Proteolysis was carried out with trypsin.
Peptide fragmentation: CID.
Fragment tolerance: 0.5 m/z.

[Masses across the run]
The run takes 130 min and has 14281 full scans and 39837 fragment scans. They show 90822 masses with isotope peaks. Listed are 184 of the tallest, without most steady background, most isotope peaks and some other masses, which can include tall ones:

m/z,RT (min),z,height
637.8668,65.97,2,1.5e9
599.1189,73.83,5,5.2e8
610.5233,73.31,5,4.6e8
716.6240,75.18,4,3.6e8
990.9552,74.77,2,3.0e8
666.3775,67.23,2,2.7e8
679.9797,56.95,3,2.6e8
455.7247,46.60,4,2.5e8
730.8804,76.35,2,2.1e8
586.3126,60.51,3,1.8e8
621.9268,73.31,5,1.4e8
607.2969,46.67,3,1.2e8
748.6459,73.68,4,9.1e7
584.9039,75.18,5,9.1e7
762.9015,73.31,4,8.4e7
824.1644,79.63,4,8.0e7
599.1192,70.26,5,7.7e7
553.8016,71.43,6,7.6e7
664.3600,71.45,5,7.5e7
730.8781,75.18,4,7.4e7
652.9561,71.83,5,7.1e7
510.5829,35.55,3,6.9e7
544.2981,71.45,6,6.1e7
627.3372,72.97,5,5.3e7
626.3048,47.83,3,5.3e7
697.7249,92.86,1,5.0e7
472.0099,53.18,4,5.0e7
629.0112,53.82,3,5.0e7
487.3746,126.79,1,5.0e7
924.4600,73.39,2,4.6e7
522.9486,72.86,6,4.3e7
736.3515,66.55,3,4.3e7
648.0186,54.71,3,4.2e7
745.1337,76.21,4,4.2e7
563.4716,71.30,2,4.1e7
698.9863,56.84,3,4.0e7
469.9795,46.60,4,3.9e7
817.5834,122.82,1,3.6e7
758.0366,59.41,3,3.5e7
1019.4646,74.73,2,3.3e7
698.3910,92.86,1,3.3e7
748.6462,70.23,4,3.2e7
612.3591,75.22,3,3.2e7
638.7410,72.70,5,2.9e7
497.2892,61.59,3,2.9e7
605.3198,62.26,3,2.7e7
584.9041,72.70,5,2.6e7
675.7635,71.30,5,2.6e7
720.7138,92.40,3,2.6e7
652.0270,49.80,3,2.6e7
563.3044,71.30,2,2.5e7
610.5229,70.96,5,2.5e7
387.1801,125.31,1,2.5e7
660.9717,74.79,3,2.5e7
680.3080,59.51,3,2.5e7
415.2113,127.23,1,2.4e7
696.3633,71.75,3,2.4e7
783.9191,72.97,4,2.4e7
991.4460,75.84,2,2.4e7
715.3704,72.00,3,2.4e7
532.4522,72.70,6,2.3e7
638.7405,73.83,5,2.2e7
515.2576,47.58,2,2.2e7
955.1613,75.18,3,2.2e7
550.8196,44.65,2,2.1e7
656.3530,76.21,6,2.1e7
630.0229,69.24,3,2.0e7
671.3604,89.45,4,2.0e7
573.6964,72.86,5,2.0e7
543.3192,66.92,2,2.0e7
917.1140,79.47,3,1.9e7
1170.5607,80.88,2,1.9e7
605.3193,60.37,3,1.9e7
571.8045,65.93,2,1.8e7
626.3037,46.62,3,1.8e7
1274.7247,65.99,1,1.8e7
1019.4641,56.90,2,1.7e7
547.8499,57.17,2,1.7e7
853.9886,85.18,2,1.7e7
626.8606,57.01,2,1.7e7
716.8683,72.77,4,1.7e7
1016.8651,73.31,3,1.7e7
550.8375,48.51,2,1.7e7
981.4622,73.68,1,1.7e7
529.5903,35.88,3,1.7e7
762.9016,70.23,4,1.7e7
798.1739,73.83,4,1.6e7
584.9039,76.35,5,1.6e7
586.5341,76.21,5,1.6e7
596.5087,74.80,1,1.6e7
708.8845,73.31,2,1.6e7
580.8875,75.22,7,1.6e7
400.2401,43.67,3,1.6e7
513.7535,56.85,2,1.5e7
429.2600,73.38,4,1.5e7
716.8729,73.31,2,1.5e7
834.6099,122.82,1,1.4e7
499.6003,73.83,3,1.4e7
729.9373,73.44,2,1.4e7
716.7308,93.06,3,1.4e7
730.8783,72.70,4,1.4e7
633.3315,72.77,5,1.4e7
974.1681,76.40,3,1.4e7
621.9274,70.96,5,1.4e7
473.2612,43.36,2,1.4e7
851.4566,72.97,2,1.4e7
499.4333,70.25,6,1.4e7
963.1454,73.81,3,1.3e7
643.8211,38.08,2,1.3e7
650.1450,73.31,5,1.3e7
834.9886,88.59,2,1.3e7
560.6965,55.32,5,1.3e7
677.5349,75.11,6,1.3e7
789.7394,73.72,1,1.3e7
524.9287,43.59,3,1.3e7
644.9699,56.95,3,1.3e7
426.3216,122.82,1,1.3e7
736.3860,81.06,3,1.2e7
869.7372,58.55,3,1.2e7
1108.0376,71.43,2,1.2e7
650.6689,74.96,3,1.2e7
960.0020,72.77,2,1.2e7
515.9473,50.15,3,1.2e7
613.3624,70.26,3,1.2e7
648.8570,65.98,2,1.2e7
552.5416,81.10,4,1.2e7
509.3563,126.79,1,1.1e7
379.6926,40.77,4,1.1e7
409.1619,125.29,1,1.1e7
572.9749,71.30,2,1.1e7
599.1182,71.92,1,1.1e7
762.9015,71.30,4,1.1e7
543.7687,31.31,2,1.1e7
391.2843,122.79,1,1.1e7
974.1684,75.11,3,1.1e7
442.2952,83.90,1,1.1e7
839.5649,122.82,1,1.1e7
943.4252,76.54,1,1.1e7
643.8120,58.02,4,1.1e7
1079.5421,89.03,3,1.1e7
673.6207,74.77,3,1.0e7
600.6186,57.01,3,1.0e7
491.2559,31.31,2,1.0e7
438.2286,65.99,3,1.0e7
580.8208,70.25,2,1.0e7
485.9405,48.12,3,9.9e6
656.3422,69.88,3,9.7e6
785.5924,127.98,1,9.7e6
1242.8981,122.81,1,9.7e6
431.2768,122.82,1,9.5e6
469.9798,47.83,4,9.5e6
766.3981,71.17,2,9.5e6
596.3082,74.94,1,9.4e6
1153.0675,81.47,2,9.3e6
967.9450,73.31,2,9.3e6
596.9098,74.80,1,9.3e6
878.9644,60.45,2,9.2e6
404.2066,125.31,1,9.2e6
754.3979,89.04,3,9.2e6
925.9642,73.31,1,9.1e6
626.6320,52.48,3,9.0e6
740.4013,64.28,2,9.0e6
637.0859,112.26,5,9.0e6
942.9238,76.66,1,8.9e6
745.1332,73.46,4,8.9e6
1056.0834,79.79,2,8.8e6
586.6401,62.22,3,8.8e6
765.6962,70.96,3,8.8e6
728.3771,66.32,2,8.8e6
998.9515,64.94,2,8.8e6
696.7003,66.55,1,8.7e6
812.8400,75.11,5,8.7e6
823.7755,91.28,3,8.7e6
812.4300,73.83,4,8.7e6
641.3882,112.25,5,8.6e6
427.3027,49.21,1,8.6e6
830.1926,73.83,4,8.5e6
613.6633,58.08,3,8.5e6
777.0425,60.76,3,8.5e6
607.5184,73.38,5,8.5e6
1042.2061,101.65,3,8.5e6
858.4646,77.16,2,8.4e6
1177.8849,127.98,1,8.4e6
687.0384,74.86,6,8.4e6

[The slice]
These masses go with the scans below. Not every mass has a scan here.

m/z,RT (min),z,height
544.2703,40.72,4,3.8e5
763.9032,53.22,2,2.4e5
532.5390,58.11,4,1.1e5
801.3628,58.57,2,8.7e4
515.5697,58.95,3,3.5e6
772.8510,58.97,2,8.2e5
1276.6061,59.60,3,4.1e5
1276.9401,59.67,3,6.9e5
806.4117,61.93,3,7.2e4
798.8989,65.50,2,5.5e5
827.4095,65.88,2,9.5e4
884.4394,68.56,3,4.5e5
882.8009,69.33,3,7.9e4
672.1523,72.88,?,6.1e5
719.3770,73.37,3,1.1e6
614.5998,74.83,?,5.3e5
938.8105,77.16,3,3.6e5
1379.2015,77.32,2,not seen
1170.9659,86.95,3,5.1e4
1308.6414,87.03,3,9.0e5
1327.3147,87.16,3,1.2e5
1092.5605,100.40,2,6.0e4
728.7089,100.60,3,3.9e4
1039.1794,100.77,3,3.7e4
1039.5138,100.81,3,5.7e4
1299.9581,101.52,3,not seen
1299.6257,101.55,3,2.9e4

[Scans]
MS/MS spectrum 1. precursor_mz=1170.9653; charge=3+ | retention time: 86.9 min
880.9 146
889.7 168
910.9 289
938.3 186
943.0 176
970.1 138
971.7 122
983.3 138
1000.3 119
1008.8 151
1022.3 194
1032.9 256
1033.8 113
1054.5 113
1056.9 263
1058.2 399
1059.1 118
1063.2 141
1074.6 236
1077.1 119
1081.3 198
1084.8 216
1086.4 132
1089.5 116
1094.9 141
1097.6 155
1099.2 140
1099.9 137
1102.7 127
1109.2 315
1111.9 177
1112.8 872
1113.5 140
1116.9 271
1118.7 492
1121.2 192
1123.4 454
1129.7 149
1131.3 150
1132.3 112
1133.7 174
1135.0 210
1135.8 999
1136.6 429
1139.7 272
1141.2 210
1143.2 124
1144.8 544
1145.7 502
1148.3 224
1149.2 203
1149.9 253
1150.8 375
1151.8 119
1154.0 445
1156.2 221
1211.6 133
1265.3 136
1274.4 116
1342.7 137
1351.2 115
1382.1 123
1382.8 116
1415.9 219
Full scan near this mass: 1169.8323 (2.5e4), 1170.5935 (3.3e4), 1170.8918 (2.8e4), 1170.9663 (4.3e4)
Proposed sequence: unassigned

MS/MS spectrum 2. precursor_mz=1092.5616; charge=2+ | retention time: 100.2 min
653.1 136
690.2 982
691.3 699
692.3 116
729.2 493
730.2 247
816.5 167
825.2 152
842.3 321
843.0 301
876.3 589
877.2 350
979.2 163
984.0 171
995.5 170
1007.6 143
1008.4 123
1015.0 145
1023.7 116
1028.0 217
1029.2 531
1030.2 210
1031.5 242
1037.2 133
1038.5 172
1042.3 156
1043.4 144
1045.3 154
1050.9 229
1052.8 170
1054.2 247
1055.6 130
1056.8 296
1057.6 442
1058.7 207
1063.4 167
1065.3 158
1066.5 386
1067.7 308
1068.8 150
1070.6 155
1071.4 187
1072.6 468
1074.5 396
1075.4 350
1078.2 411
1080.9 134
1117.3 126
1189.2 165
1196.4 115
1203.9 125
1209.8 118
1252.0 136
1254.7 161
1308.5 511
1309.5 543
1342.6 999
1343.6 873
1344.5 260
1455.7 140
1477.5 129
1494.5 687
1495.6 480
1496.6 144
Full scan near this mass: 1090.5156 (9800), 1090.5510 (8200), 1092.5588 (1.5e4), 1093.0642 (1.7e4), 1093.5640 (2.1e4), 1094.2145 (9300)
Proposed sequence: (+42.01)-SVQENELPQQLWPWIFK
Conf.: 90%
Fragment assignments: 690.2 y5, 876.3 y6, 1342.6 y10, 1455.7 y11, 1028.0 y16++, 729.2 b6, 842.3 b7, 1308.5 b11, 1494.5 b12, 825.2 b7-NH3, 1477.5 b12-NH3, 730.2 b6 isotope, 877.2 y6 isotope, 1343.6 y10 isotope, 1495.6 b12 isotope

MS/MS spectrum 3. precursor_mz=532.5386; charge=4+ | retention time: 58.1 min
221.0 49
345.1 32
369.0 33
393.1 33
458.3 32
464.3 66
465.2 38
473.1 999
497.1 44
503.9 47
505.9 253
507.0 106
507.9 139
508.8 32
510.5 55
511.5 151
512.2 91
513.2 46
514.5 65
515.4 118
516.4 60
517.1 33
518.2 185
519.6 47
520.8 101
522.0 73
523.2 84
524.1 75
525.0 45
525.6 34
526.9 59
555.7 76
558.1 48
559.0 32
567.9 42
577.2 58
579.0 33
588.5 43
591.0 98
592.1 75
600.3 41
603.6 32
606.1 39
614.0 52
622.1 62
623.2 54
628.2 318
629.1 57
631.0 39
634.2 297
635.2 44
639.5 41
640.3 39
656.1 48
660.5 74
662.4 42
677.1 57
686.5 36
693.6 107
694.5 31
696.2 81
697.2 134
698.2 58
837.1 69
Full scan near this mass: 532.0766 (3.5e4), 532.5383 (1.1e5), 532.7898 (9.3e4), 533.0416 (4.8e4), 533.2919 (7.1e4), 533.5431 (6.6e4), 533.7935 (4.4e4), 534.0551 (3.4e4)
Proposed sequence: VKEVSAQWDHLKELAAFR
Conf.: 99%
Fragment assignments: 393.1 y3, 464.3 y4, 693.6 y11++, 634.2 y16+++, 591.0 b10++, 628.2 y16-H2O+++, 515.4 a5

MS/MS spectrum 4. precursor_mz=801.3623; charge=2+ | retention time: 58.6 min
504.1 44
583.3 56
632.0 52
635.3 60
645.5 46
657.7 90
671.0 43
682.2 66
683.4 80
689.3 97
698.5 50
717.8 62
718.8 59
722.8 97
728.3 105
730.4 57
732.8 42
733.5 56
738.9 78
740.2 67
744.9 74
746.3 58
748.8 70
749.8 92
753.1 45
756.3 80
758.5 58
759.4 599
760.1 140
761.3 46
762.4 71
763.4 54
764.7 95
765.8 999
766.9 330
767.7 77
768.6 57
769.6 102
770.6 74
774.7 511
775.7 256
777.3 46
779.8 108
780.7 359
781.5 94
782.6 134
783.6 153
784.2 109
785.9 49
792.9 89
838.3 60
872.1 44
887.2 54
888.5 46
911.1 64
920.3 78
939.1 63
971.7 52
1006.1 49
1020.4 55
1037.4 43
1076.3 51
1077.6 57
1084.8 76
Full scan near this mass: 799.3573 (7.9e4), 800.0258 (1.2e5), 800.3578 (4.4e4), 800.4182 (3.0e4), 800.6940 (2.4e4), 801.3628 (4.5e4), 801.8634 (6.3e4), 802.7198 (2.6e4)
Proposed sequence: HGTDDGVVWM(+57.02)NWK
Conf.: 35%
Not ruled out: other [65%]
Fragment assignments: 635.3 y4, 583.3 b6, 682.2 b7, 728.3 b12++

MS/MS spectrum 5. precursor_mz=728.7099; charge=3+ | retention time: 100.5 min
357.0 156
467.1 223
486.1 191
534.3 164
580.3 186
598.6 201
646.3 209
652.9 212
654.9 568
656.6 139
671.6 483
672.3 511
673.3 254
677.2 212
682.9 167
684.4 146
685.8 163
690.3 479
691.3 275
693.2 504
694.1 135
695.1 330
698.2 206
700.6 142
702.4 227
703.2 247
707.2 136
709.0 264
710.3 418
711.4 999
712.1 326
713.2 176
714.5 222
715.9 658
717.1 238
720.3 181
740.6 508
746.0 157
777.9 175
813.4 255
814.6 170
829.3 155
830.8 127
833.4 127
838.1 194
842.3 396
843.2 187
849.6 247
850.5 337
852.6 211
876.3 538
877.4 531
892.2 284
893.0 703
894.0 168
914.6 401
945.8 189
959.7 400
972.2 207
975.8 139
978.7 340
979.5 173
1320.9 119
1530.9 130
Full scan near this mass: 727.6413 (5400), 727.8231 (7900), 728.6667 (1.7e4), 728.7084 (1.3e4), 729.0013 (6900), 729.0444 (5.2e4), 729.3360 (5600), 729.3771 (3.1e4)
Same neutral mass as scan 2, at another charge and at about the same time. Shared peaks include that scan's b7, y5 and y6.
Proposed sequence: (+42.01)-SVQENELPQQLWPWIFK
Conf.: 90%
Fragment assignments: 690.3 y5, 876.3 y6, 671.6 y10++, 914.6 y14++, 978.7 y15++, 357.0 b3, 486.1 b4, 842.3 b7, 534.3 b9++, 598.6 b10++, 654.9 b11++, 945.8 b15++, 691.3 y5 isotope, 843.2 b7 isotope

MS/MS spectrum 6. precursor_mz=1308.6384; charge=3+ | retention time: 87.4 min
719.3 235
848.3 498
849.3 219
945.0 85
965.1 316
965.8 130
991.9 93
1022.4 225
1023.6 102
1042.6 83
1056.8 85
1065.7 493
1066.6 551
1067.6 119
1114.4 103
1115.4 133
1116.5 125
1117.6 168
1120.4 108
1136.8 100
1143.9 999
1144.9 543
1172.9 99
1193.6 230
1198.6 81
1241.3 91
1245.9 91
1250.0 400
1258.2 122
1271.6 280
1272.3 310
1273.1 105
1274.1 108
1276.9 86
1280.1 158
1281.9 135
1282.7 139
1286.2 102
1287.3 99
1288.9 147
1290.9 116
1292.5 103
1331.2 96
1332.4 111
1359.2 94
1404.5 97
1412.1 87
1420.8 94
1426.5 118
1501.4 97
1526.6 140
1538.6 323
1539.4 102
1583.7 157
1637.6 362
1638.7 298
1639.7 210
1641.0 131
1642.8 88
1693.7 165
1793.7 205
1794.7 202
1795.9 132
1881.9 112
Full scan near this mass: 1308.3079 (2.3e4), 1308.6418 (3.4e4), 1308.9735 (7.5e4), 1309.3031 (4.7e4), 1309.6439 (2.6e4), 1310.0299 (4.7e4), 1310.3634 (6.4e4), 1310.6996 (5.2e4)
Proposed sequence: ALC(+57.02)GFTEAAAQAAYLVGVSDPN(+0.98)SQAGQQGLVEPTQFAR
Conf.: 35%
Not ruled out: ALC(+57.02)GFTEAAAQAAYLVGVSDPNSQ(+0.98)AGQQGLVEPTQFAR [30%]; ALC(+57.02)GFTEAAAQAAYLVGVSDPNSQAGQ(+0.98)QGLVEPTQFAR [10%]; other [25%]
The doubt is over which residue is modified.
Fragment assignments (top candidate): 719.3 y6, 848.3 y7, 1117.6 y10, 965.1 y18++, 1022.4 y19++, 1065.7 y20++, 1115.4 y21++, 1143.9 y22++, 1193.6 y23++, 1250.0 y24++, 1120.4 b11, 1637.6 b16, 1793.7 b18, 1404.5 b28++, 1331.2 b27-H2O++, 1642.8 b33-H2O++, 1538.6 b15 or b31++, 849.3 y7 isotope, 1638.7 b16 isotope, 1794.7 b18 isotope

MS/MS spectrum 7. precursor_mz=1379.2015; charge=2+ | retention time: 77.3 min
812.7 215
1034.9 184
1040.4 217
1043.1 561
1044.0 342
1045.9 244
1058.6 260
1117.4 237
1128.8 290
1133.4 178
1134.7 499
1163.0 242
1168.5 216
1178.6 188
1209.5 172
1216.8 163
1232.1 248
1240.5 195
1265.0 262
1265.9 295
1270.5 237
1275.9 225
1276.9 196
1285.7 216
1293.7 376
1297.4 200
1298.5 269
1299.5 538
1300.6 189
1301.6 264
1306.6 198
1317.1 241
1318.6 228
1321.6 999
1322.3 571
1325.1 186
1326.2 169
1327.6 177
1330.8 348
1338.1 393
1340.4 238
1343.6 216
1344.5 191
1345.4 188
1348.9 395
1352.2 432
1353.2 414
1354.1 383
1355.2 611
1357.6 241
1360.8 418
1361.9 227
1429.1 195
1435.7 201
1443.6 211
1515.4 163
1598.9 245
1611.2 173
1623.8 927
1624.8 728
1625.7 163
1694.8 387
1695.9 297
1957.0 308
Proposed sequence: DATNVGDEGGFAPNILENKEALELLK
Conf.: 90%
Fragment assignments: 1299.5 y11, 1623.8 y14, 812.7 y14++, 1694.8 y15, 1043.1 y19++, 1178.6 y22++, 1321.6 y25++, 1168.5 y10-H2O, 1117.4 b12-NH3, 1300.6 y11 isotope, 1624.8 y14 isotope, 1695.9 y15 isotope

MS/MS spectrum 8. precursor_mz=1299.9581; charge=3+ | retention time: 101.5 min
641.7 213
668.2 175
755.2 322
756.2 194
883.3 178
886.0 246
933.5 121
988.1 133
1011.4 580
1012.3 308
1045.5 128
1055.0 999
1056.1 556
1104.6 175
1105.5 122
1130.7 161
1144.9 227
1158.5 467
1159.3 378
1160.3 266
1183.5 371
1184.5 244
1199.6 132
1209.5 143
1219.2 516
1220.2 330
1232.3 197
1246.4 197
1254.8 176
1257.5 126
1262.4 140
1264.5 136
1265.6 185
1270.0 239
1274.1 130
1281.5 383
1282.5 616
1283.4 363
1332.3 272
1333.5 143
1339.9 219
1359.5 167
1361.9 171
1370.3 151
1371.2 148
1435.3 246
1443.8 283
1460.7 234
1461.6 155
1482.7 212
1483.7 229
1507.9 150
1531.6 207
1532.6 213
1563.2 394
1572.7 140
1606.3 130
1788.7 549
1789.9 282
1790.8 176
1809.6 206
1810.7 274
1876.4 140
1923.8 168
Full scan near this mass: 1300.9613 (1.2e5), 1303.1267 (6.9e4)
Proposed sequence: DLDKANYLSQALQAGTVWINC(+57.02)YDVFGAQSPFGGYK as its M+1 isotope
Conf.: 90%
Fragment assignments: 668.2 y6, 755.2 y7, 883.3 y8, 1011.4 y10, 1158.5 y11, 1257.5 y12, 1809.6 y16, 1055.0 y18++, 1104.6 y19++, 1183.5 y21++, 1219.2 y22++, 1339.9 y24++, 1482.7 y27++, 933.5 b8, 1332.3 b12, 1460.7 b13, 1531.6 b14, 1788.7 b17, 988.1 b18++, 1370.3 b24++, 1443.8 b25++, 1507.9 b27++, 1274.1 y23-H2O++, 886.0 b17-H2O++, 1606.3 b29-H2O++, 756.2 y7 isotope, 1012.3 y10 isotope, 1159.3 y11 isotope, 1333.5 b12 isotope, 1461.6 b13 isotope, 1532.6 b14 isotope, 1789.9 b17 isotope, 1810.7 y16 isotope

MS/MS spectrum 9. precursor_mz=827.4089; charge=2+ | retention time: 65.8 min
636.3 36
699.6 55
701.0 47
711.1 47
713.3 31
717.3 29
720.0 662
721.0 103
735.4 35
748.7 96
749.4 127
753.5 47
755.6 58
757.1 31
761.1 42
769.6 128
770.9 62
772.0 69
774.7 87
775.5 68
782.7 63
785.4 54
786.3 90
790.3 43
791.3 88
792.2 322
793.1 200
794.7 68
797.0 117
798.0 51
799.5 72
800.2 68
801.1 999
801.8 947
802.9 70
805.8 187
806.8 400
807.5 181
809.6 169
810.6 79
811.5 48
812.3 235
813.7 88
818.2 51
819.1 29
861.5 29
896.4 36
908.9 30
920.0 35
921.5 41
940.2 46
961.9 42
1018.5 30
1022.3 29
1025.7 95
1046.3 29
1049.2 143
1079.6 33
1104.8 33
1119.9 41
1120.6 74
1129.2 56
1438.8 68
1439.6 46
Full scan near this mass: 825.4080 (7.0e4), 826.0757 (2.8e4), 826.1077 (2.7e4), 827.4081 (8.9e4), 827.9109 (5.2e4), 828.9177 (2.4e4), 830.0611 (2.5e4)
Proposed sequence: (+57.02)-SAPDFTATAVVDGAFK
Conf.: 35%
Not ruled out: other [65%]
Fragment assignments: 636.3 y6, 735.4 y7, 806.8 y8, 1079.6 y11, 1438.8 y14, 720.0 y14++, 1018.5 b10, 717.3 y7-H2O, 1439.6 y14 isotope

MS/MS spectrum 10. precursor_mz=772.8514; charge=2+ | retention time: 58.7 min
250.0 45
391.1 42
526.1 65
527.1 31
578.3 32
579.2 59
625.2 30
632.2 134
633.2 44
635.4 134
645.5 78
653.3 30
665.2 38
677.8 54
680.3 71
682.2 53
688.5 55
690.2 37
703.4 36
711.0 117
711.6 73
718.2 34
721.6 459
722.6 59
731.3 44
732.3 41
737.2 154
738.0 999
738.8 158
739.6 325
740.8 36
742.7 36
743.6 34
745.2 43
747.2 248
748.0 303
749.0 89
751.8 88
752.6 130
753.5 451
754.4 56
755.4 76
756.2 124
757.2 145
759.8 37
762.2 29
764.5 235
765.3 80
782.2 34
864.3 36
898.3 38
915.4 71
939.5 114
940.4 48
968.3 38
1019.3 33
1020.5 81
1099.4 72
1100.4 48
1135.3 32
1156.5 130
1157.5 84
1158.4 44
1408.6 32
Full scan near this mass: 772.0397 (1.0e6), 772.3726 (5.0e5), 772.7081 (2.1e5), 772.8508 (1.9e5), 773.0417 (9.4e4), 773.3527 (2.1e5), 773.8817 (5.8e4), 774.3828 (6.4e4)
Proposed sequence: HGTDDGVVWMNWK
Conf.: 90%
Fragment assignments: 578.3 y4, 526.1 b5, 682.2 b7, 939.5 a9

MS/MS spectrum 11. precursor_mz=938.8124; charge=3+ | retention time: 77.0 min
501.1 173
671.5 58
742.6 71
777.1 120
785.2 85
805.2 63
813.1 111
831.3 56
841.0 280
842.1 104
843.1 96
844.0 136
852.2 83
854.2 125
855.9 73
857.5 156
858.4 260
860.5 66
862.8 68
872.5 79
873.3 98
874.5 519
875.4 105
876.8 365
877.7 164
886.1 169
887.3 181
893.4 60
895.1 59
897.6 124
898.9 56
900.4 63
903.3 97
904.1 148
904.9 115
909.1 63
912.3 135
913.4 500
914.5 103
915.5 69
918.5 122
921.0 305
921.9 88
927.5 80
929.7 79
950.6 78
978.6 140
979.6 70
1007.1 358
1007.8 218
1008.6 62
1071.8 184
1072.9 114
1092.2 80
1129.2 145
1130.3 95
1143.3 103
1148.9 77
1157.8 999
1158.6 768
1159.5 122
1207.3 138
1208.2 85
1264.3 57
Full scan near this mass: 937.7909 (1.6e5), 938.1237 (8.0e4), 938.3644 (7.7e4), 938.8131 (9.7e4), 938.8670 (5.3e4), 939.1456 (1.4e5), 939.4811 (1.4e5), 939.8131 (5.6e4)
Proposed sequence: DATNVGDEGGFAPNILENKE(+57.02)ALELLK
Conf.: 15%
Not ruled out: DATNVGDEGGFAPNILENKEALE(+57.02)LLK [15%]; other [70%]
The doubt is over which residue is modified.
Fragment assignments (top candidate): 872.5 y7, 841.0 y14++, 876.8 y15++, 978.6 y17++, 1007.1 y18++, 1071.8 y19++, 1129.2 y20++, 1157.8 y21++, 1207.3 y22++, 805.2 y22+++, 1264.3 y23++, 785.2 b8-NH3, 898.9 b18-H2O++, 831.3 a9, 501.1 b5 or y8++

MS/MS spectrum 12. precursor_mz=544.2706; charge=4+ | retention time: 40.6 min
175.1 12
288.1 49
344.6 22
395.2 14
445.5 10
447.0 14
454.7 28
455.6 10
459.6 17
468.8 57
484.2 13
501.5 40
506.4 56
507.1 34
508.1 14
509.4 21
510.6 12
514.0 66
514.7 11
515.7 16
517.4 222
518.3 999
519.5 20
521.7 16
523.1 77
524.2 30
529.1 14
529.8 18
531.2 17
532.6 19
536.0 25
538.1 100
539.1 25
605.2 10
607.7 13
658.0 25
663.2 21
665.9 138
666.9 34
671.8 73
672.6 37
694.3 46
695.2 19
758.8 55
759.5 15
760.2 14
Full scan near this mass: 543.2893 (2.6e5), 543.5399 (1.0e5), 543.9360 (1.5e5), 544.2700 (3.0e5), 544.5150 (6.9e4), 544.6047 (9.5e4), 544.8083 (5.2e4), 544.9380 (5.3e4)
Proposed sequence: none found

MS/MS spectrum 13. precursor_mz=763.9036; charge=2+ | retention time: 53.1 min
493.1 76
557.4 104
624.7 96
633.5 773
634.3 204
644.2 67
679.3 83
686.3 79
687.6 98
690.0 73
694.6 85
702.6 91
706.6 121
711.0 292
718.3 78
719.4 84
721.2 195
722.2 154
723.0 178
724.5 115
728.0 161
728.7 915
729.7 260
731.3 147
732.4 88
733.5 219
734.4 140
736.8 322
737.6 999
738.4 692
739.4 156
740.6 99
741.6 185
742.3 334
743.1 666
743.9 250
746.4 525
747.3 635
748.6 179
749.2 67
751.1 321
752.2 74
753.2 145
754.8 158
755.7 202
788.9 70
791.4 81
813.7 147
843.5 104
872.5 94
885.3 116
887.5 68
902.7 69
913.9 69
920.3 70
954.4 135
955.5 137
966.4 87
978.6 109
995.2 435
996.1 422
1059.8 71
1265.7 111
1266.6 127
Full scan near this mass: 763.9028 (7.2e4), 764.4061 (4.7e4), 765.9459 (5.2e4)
Proposed sequence: (+57.02)-GFPTIYFSPANKK
Conf.: 35%
Not ruled out: other [65%]
Fragment assignments: 557.4 y5, 644.2 y6, 791.4 y7, 954.4 y8, 1265.7 y11, 633.5 y11++, 718.3 b6-H2O, 754.8 p-H2O++

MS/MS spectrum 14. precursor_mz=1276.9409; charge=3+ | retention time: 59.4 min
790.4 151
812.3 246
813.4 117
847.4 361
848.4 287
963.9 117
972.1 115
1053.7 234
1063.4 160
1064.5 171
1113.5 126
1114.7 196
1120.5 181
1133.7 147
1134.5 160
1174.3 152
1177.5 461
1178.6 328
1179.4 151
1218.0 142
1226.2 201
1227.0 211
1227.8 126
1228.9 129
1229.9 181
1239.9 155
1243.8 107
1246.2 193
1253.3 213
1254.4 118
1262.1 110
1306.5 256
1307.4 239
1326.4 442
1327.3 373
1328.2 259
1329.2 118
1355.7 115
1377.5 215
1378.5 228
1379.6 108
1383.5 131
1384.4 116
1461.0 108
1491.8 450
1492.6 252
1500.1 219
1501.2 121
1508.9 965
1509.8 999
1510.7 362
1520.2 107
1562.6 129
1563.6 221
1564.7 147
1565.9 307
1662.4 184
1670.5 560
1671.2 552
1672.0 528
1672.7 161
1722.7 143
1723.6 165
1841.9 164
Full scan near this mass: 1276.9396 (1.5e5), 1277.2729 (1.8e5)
Proposed sequence: SGGASEPLLPHQPSLETQLYC(+57.02)GQ(+0.98)AEGGSEGPSTSGTLK
Conf.: 55%
Not ruled out: SGGASEPLLPHQPSLETQLYC(+57.02)GQAEGGSEGPSTSGTLK as its M+1 isotope [20%]; SGGASEPLLPHQPSLETQ(+0.98)LYC(+57.02)GQAEGGSEGPSTSGTLK [10%]; other [15%]
Fragment assignments (top candidate): 790.4 y8, 847.4 y9, 1063.4 y11, 1120.5 y12, 1177.5 y13, 1306.5 y14, 1377.5 y15, 1563.6 y17, 1723.6 y18, 1064.5 y21++, 1508.9 y29++, 1565.9 y30++, 1670.5 y32++, 812.3 b9, 972.1 b19++, 1053.7 b20++, 1133.7 b21++, 1262.1 b24++, 1326.4 b25++, 1491.8 b29++, 1520.2 b30++, 1841.9 b37++, 1500.1 y29-H2O++, 1227.0 b23++ or y24-H2O++, 813.4 b9 isotope, 1178.6 y13 isotope, 1307.4 y14 isotope, 1378.5 y15 isotope, 1564.7 y17 isotope

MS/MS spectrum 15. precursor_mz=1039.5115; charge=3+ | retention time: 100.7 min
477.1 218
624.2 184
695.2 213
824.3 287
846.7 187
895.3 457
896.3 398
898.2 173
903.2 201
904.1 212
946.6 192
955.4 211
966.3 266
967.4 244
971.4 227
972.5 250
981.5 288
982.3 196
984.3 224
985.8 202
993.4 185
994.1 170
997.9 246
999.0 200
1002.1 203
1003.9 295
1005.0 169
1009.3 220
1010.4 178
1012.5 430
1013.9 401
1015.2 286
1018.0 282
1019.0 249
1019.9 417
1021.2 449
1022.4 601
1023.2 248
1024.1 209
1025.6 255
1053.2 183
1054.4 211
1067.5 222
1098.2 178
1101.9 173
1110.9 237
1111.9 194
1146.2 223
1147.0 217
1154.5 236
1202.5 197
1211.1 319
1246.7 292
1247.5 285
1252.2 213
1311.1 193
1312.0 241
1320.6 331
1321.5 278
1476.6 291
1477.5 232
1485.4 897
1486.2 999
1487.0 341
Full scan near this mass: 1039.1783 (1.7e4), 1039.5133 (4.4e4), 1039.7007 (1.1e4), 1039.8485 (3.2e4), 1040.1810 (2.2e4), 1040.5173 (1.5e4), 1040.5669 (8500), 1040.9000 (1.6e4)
Proposed sequence: C(+57.02)LDFWSLVKDNSIIAQATSAAEAFC(+57.02)AVK as its M+1 isotope
Conf.: 55%
Not ruled out: C(+57.02)LDFWSLVKDN(+0.98)SIIAQATSAAEAFC(+57.02)AVK [20%]; C(+57.02)LDFWSLVKDNSIIAQ(+0.98)ATSAAEAFC(+57.02)AVK [5%]; other [20%]
Fragment assignments (top candidate): 477.1 y4, 624.2 y5, 695.2 y6, 824.3 y7, 895.3 y8, 966.3 y9, 1154.5 y11, 984.3 y19++, 985.8 y27+++, 1021.2 b8, 846.7 b14++, 981.5 b17++, 1110.9 b20++, 1211.1 b22++, 1246.7 b23++, 1320.6 b24++, 1485.4 b27++, 972.5 b17-H2O++, 1311.1 b24-H2O++, 993.4 a8

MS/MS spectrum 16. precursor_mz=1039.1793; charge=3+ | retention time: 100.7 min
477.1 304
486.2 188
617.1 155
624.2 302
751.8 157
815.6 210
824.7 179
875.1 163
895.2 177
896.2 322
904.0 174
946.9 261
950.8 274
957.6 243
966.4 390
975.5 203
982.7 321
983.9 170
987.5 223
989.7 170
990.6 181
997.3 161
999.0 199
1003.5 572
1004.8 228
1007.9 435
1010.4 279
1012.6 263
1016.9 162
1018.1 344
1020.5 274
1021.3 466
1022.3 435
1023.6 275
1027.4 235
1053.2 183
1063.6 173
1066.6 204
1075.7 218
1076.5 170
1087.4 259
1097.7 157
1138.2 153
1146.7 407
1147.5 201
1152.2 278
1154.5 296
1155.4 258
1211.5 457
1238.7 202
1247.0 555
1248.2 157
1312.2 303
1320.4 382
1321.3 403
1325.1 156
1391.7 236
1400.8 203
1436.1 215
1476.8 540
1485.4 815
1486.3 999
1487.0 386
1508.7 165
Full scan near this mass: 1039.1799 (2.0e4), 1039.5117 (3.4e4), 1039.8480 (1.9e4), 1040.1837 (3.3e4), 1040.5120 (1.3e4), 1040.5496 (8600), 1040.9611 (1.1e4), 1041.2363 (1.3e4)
Proposed sequence: C(+57.02)LDFWSLVKDNSIIAQATSAAEAFC(+57.02)AVK
Conf.: 90%
Fragment assignments: 477.1 y4, 624.2 y5, 895.2 y8, 966.4 y9, 1154.5 y11, 1097.7 y21++, 1021.3 b8, 1075.7 b19++, 1146.7 b21++, 1211.5 b22++, 1247.0 b23++, 1320.4 b24++, 1436.1 b26++, 1485.4 b27++, 1066.6 b19-H2O++, 1155.4 y11 isotope

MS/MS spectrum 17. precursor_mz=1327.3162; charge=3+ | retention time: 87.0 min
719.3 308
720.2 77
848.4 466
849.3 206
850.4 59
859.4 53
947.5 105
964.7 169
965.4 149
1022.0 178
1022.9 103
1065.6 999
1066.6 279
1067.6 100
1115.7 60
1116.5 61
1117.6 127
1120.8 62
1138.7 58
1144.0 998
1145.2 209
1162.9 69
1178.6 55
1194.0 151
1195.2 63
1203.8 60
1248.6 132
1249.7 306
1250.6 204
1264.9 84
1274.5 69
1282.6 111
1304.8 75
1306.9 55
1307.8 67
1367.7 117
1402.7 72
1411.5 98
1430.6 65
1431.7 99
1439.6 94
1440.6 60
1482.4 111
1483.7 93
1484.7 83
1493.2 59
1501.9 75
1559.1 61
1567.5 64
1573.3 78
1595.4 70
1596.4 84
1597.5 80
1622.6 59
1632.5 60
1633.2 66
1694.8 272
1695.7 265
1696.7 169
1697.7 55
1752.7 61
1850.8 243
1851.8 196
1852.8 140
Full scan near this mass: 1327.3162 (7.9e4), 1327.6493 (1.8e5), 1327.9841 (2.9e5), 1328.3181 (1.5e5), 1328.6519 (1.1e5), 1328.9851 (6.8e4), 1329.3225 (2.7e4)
Proposed sequence: (+57.02)-ALC(+57.02)GFTEAAAQAAYLVGVSDPNSQAGQQGLVEPTQFAR
Conf.: 30%
Not ruled out: other [70%]
Fragment assignments: 719.3 y6, 848.4 y7, 947.5 y8, 1117.6 y10, 1430.6 y13, 964.7 y18++, 1022.0 y19++, 1065.6 y20++, 1144.0 y22++, 1249.7 y24++, 1402.7 y27++, 1248.6 b12, 1694.8 b16, 1850.8 b18, 1483.7 y14-H2O, 720.2 y6 isotope, 849.3 y7 isotope, 1695.7 b16 isotope, 1851.8 b18 isotope

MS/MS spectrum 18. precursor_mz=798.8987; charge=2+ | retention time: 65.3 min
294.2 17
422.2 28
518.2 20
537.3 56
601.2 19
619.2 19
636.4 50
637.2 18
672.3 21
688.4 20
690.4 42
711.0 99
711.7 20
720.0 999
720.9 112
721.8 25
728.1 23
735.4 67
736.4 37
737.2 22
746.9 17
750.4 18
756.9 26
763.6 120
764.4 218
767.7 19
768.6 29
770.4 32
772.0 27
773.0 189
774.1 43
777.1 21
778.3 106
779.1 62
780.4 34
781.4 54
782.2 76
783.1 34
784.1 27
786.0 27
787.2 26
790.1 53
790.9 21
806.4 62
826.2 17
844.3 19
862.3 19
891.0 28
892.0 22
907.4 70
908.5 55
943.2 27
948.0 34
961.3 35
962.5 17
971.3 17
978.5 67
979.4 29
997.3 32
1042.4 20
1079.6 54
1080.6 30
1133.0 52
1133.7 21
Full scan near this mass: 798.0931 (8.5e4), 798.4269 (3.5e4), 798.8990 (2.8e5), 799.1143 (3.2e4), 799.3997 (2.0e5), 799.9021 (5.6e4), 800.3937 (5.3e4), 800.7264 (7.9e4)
Proposed sequence: SAPDFTATAVVDGAFK
Conf.: 99%
Fragment assignments: 422.2 y4, 537.3 y5, 636.4 y6, 735.4 y7, 806.4 y8, 907.4 y9, 978.5 y10, 1079.6 y11, 720.0 y14++, 518.2 b5, 690.4 b7, 862.3 b9, 711.0 y14-H2O++, 672.3 b7-H2O, 637.2 y6 isotope, 736.4 y7 isotope, 979.4 y10 isotope, 1080.6 y11 isotope

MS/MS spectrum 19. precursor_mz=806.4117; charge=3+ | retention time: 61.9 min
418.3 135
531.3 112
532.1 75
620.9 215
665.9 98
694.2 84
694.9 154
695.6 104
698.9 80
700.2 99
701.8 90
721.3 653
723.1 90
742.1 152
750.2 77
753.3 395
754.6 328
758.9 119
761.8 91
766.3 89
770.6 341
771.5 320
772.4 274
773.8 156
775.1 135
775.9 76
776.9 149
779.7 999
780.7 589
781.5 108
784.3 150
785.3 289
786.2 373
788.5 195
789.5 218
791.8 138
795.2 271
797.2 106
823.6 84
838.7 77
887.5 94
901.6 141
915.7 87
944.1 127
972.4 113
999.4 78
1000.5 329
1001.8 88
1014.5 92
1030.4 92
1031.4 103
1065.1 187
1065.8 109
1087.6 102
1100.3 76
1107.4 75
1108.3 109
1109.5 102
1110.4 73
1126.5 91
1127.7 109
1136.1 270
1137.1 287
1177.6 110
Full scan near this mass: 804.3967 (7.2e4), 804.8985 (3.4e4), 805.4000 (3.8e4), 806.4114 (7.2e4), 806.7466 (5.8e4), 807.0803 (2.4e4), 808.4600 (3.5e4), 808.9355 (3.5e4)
Proposed sequence: (+57.02)-AKPKEADESLNFEEQILEAAK
Conf.: 35%
Not ruled out: AKPKEAD(+57.02)ESLNFEEQILEAAK [10%]; AKPK(+57.02)EADESLNFEEQILEAAK [10%]; AKPKE(+57.02)ADESLNFEEQILEAAK [10%]; other [35%]
The doubt is over which residue is modified.
Fragment assignments (top candidate): 418.3 y4, 531.3 y5, 901.6 y8, 1030.4 y9, 1177.6 y10, 721.3 y19+++, 1126.5 b10, 620.9 b11++, 758.9 b13++, 823.6 b14++, 887.5 b15++, 944.1 b16++, 1000.5 b17++, 1065.1 b18++, 1136.1 b20++ or y20-H2O++

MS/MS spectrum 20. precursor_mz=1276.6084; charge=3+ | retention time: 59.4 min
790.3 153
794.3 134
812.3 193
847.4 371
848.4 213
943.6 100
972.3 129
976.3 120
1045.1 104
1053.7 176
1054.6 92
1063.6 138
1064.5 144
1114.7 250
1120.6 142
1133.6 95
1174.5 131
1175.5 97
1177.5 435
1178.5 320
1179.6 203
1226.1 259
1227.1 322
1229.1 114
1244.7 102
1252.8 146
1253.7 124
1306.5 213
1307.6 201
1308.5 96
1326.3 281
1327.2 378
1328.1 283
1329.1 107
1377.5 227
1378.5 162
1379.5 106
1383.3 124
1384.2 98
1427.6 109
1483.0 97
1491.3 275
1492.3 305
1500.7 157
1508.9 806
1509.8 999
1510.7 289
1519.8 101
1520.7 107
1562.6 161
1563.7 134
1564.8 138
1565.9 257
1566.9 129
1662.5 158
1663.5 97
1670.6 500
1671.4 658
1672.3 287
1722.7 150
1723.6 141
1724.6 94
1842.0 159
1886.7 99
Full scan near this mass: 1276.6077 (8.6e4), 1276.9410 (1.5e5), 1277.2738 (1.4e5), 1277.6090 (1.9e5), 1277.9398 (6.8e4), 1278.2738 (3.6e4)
Proposed sequence: SGGASEPLLPHQPSLETQLYC(+57.02)GQAEGGSEGPSTSGTLK
Conf.: 90%
Fragment assignments: 790.3 y8, 847.4 y9, 976.3 y10, 1063.6 y11, 1120.6 y12, 1177.5 y13, 1306.5 y14, 1377.5 y15, 1562.6 y17, 1722.7 y18, 943.6 y19++, 1114.7 y22++, 1508.9 y29++, 1670.6 y32++, 812.3 b9, 1174.5 b12, 972.3 b19++, 1053.7 b20++, 1133.6 b21++, 1226.1 b23++, 1326.3 b25++, 1491.3 b29++, 1519.8 b30++, 1662.5 b33++, 794.3 b9-H2O, 848.4 y9 isotope, 1175.5 b12 isotope, 1178.5 y13 isotope, 1307.6 y14 isotope, 1378.5 y15 isotope, 1563.7 y17 isotope, 1723.6 y18 isotope

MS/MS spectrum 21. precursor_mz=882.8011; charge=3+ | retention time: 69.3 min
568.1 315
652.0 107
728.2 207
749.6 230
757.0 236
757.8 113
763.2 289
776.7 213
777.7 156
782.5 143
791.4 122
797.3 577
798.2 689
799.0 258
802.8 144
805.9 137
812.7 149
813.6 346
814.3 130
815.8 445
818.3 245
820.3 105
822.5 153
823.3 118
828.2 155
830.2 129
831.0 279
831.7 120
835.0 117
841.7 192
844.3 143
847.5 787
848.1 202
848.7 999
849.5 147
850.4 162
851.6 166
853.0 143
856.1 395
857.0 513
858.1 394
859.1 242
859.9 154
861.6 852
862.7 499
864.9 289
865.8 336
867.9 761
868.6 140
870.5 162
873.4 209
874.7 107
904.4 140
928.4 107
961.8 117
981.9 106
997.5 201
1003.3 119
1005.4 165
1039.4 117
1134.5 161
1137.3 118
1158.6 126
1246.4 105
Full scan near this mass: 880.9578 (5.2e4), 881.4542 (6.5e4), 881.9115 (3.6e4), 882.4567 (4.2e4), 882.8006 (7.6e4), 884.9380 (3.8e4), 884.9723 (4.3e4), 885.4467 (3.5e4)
Proposed sequence: RLEGELVAHEPAVQNVLDTAESLR
Conf.: 90%
Fragment assignments: 791.4 y7, 904.4 y8, 797.3 b7, 868.6 b8, 1005.4 b9, 1134.5 b10, 568.1 b10++, 652.0 b12++, 822.5 b15++, 850.4 b8-H2O, 813.6 b15-H2O++

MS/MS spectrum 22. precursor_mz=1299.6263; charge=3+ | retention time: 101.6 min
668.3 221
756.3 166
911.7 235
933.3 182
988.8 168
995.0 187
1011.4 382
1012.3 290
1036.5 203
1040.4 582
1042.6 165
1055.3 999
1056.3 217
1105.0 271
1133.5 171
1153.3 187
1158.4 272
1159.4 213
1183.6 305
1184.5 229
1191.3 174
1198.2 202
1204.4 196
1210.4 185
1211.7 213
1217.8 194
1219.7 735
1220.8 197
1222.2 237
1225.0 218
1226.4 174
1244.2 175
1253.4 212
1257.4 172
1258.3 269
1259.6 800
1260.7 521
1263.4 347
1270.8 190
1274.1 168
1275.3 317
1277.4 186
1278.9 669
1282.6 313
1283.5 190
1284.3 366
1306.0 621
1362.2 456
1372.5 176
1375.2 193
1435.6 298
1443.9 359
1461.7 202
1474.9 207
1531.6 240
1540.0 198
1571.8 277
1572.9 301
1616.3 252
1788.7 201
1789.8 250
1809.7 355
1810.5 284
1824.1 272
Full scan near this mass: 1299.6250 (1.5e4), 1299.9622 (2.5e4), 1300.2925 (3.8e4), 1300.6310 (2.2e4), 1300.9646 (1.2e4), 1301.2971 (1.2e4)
Proposed sequence: DLDKANYLSQALQAGTVWINC(+57.02)YDVFGAQSPFGGYK
Conf.: 90%
Fragment assignments: 668.3 y6, 1011.4 y10, 1158.4 y11, 1257.4 y12, 1372.5 y13, 1809.7 y16, 1055.3 y18++, 1105.0 y19++, 1183.6 y21++, 1375.2 y25++, 933.3 b8, 1531.6 b14, 1788.7 b17, 1263.4 b22++, 1443.9 b25++, 1571.8 b28++, 1274.1 y23-H2O++, 1012.3 y10 isotope, 1159.4 y11 isotope, 1789.8 b17 isotope, 1810.5 y16 isotope

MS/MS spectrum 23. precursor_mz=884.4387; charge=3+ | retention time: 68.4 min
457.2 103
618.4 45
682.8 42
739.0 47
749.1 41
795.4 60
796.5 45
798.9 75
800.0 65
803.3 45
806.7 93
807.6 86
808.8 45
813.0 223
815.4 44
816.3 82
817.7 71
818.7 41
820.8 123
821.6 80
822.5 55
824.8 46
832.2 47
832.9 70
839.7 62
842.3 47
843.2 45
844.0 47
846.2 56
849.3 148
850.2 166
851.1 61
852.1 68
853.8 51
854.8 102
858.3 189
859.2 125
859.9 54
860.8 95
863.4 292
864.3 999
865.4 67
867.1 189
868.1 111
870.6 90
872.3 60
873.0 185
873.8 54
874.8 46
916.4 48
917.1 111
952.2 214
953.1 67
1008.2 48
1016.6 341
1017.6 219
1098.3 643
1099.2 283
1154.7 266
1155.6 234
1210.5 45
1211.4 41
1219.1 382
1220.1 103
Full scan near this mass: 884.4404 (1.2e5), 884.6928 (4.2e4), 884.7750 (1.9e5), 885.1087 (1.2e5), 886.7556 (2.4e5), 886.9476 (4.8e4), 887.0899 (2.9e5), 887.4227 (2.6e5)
Proposed sequence: (+57.02)-GTQLYEANQLLQFENNAEDLKR
Conf.: 65%
Not ruled out: other [35%]
Fragment assignments: 739.0 y12++, 795.4 y13++, 1016.6 y17++, 1098.3 y18++, 1154.7 y19++, 1219.1 y20++, 813.0 y20+++, 457.2 b4, 952.2 y16++ or b16-H2O++

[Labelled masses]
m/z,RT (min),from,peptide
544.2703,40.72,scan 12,unknown
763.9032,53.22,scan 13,(+57.02)-GFPTIYFSPANKK (only a guess)
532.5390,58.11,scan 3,VKEVSAQWDHLKELAAFR
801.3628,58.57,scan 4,HGTDDGVVWM(+57.02)NWK (only a guess)
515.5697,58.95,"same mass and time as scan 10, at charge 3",HGTDDGVVWMNWK
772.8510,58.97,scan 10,HGTDDGVVWMNWK
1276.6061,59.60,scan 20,SGGASEPLLPHQPSLETQLYC(+57.02)GQAEGGSEGPSTSGTLK
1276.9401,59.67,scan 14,SGGASEPLLPHQPSLETQLYC(+57.02)GQ(+0.98)AEGGSEGPSTSGTLK (modification uncertain)
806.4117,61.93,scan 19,(+57.02)-AKPKEADESLNFEEQILEAAK (only a guess)
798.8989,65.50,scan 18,SAPDFTATAVVDGAFK
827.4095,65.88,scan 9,(+57.02)-SAPDFTATAVVDGAFK (only a guess)
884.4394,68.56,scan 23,(+57.02)-GTQLYEANQLLQFENNAEDLKR (uncertain)
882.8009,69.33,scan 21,RLEGELVAHEPAVQNVLDTAESLR
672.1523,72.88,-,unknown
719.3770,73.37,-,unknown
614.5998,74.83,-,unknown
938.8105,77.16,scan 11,DATNVGDEGGFAPNILENKE(+57.02)ALELLK (only a guess)
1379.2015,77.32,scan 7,DATNVGDEGGFAPNILENKEALELLK
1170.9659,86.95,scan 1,unknown
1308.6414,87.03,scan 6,ALC(+57.02)GFTEAAAQAAYLVGVSDPN(+0.98)SQAGQQGLVEPTQFAR (only a guess)
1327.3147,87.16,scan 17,(+57.02)-ALC(+57.02)GFTEAAAQAAYLVGVSDPNSQAGQQGLVEPTQFAR (only a guess)
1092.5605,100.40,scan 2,(+42.01)-SVQENELPQQLWPWIFK
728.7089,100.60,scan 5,(+42.01)-SVQENELPQQLWPWIFK
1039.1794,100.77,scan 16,C(+57.02)LDFWSLVKDNSIIAQATSAAEAFC(+57.02)AVK
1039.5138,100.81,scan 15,C(+57.02)LDFWSLVKDNSIIAQATSAAEAFC(+57.02)AVK as its M+1 isotope (modification uncertain)
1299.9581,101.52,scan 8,DLDKANYLSQALQAGTVWINC(+57.02)YDVFGAQSPFGGYK as its M+1 isotope
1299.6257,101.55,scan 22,DLDKANYLSQALQAGTVWINC(+57.02)YDVFGAQSPFGGYK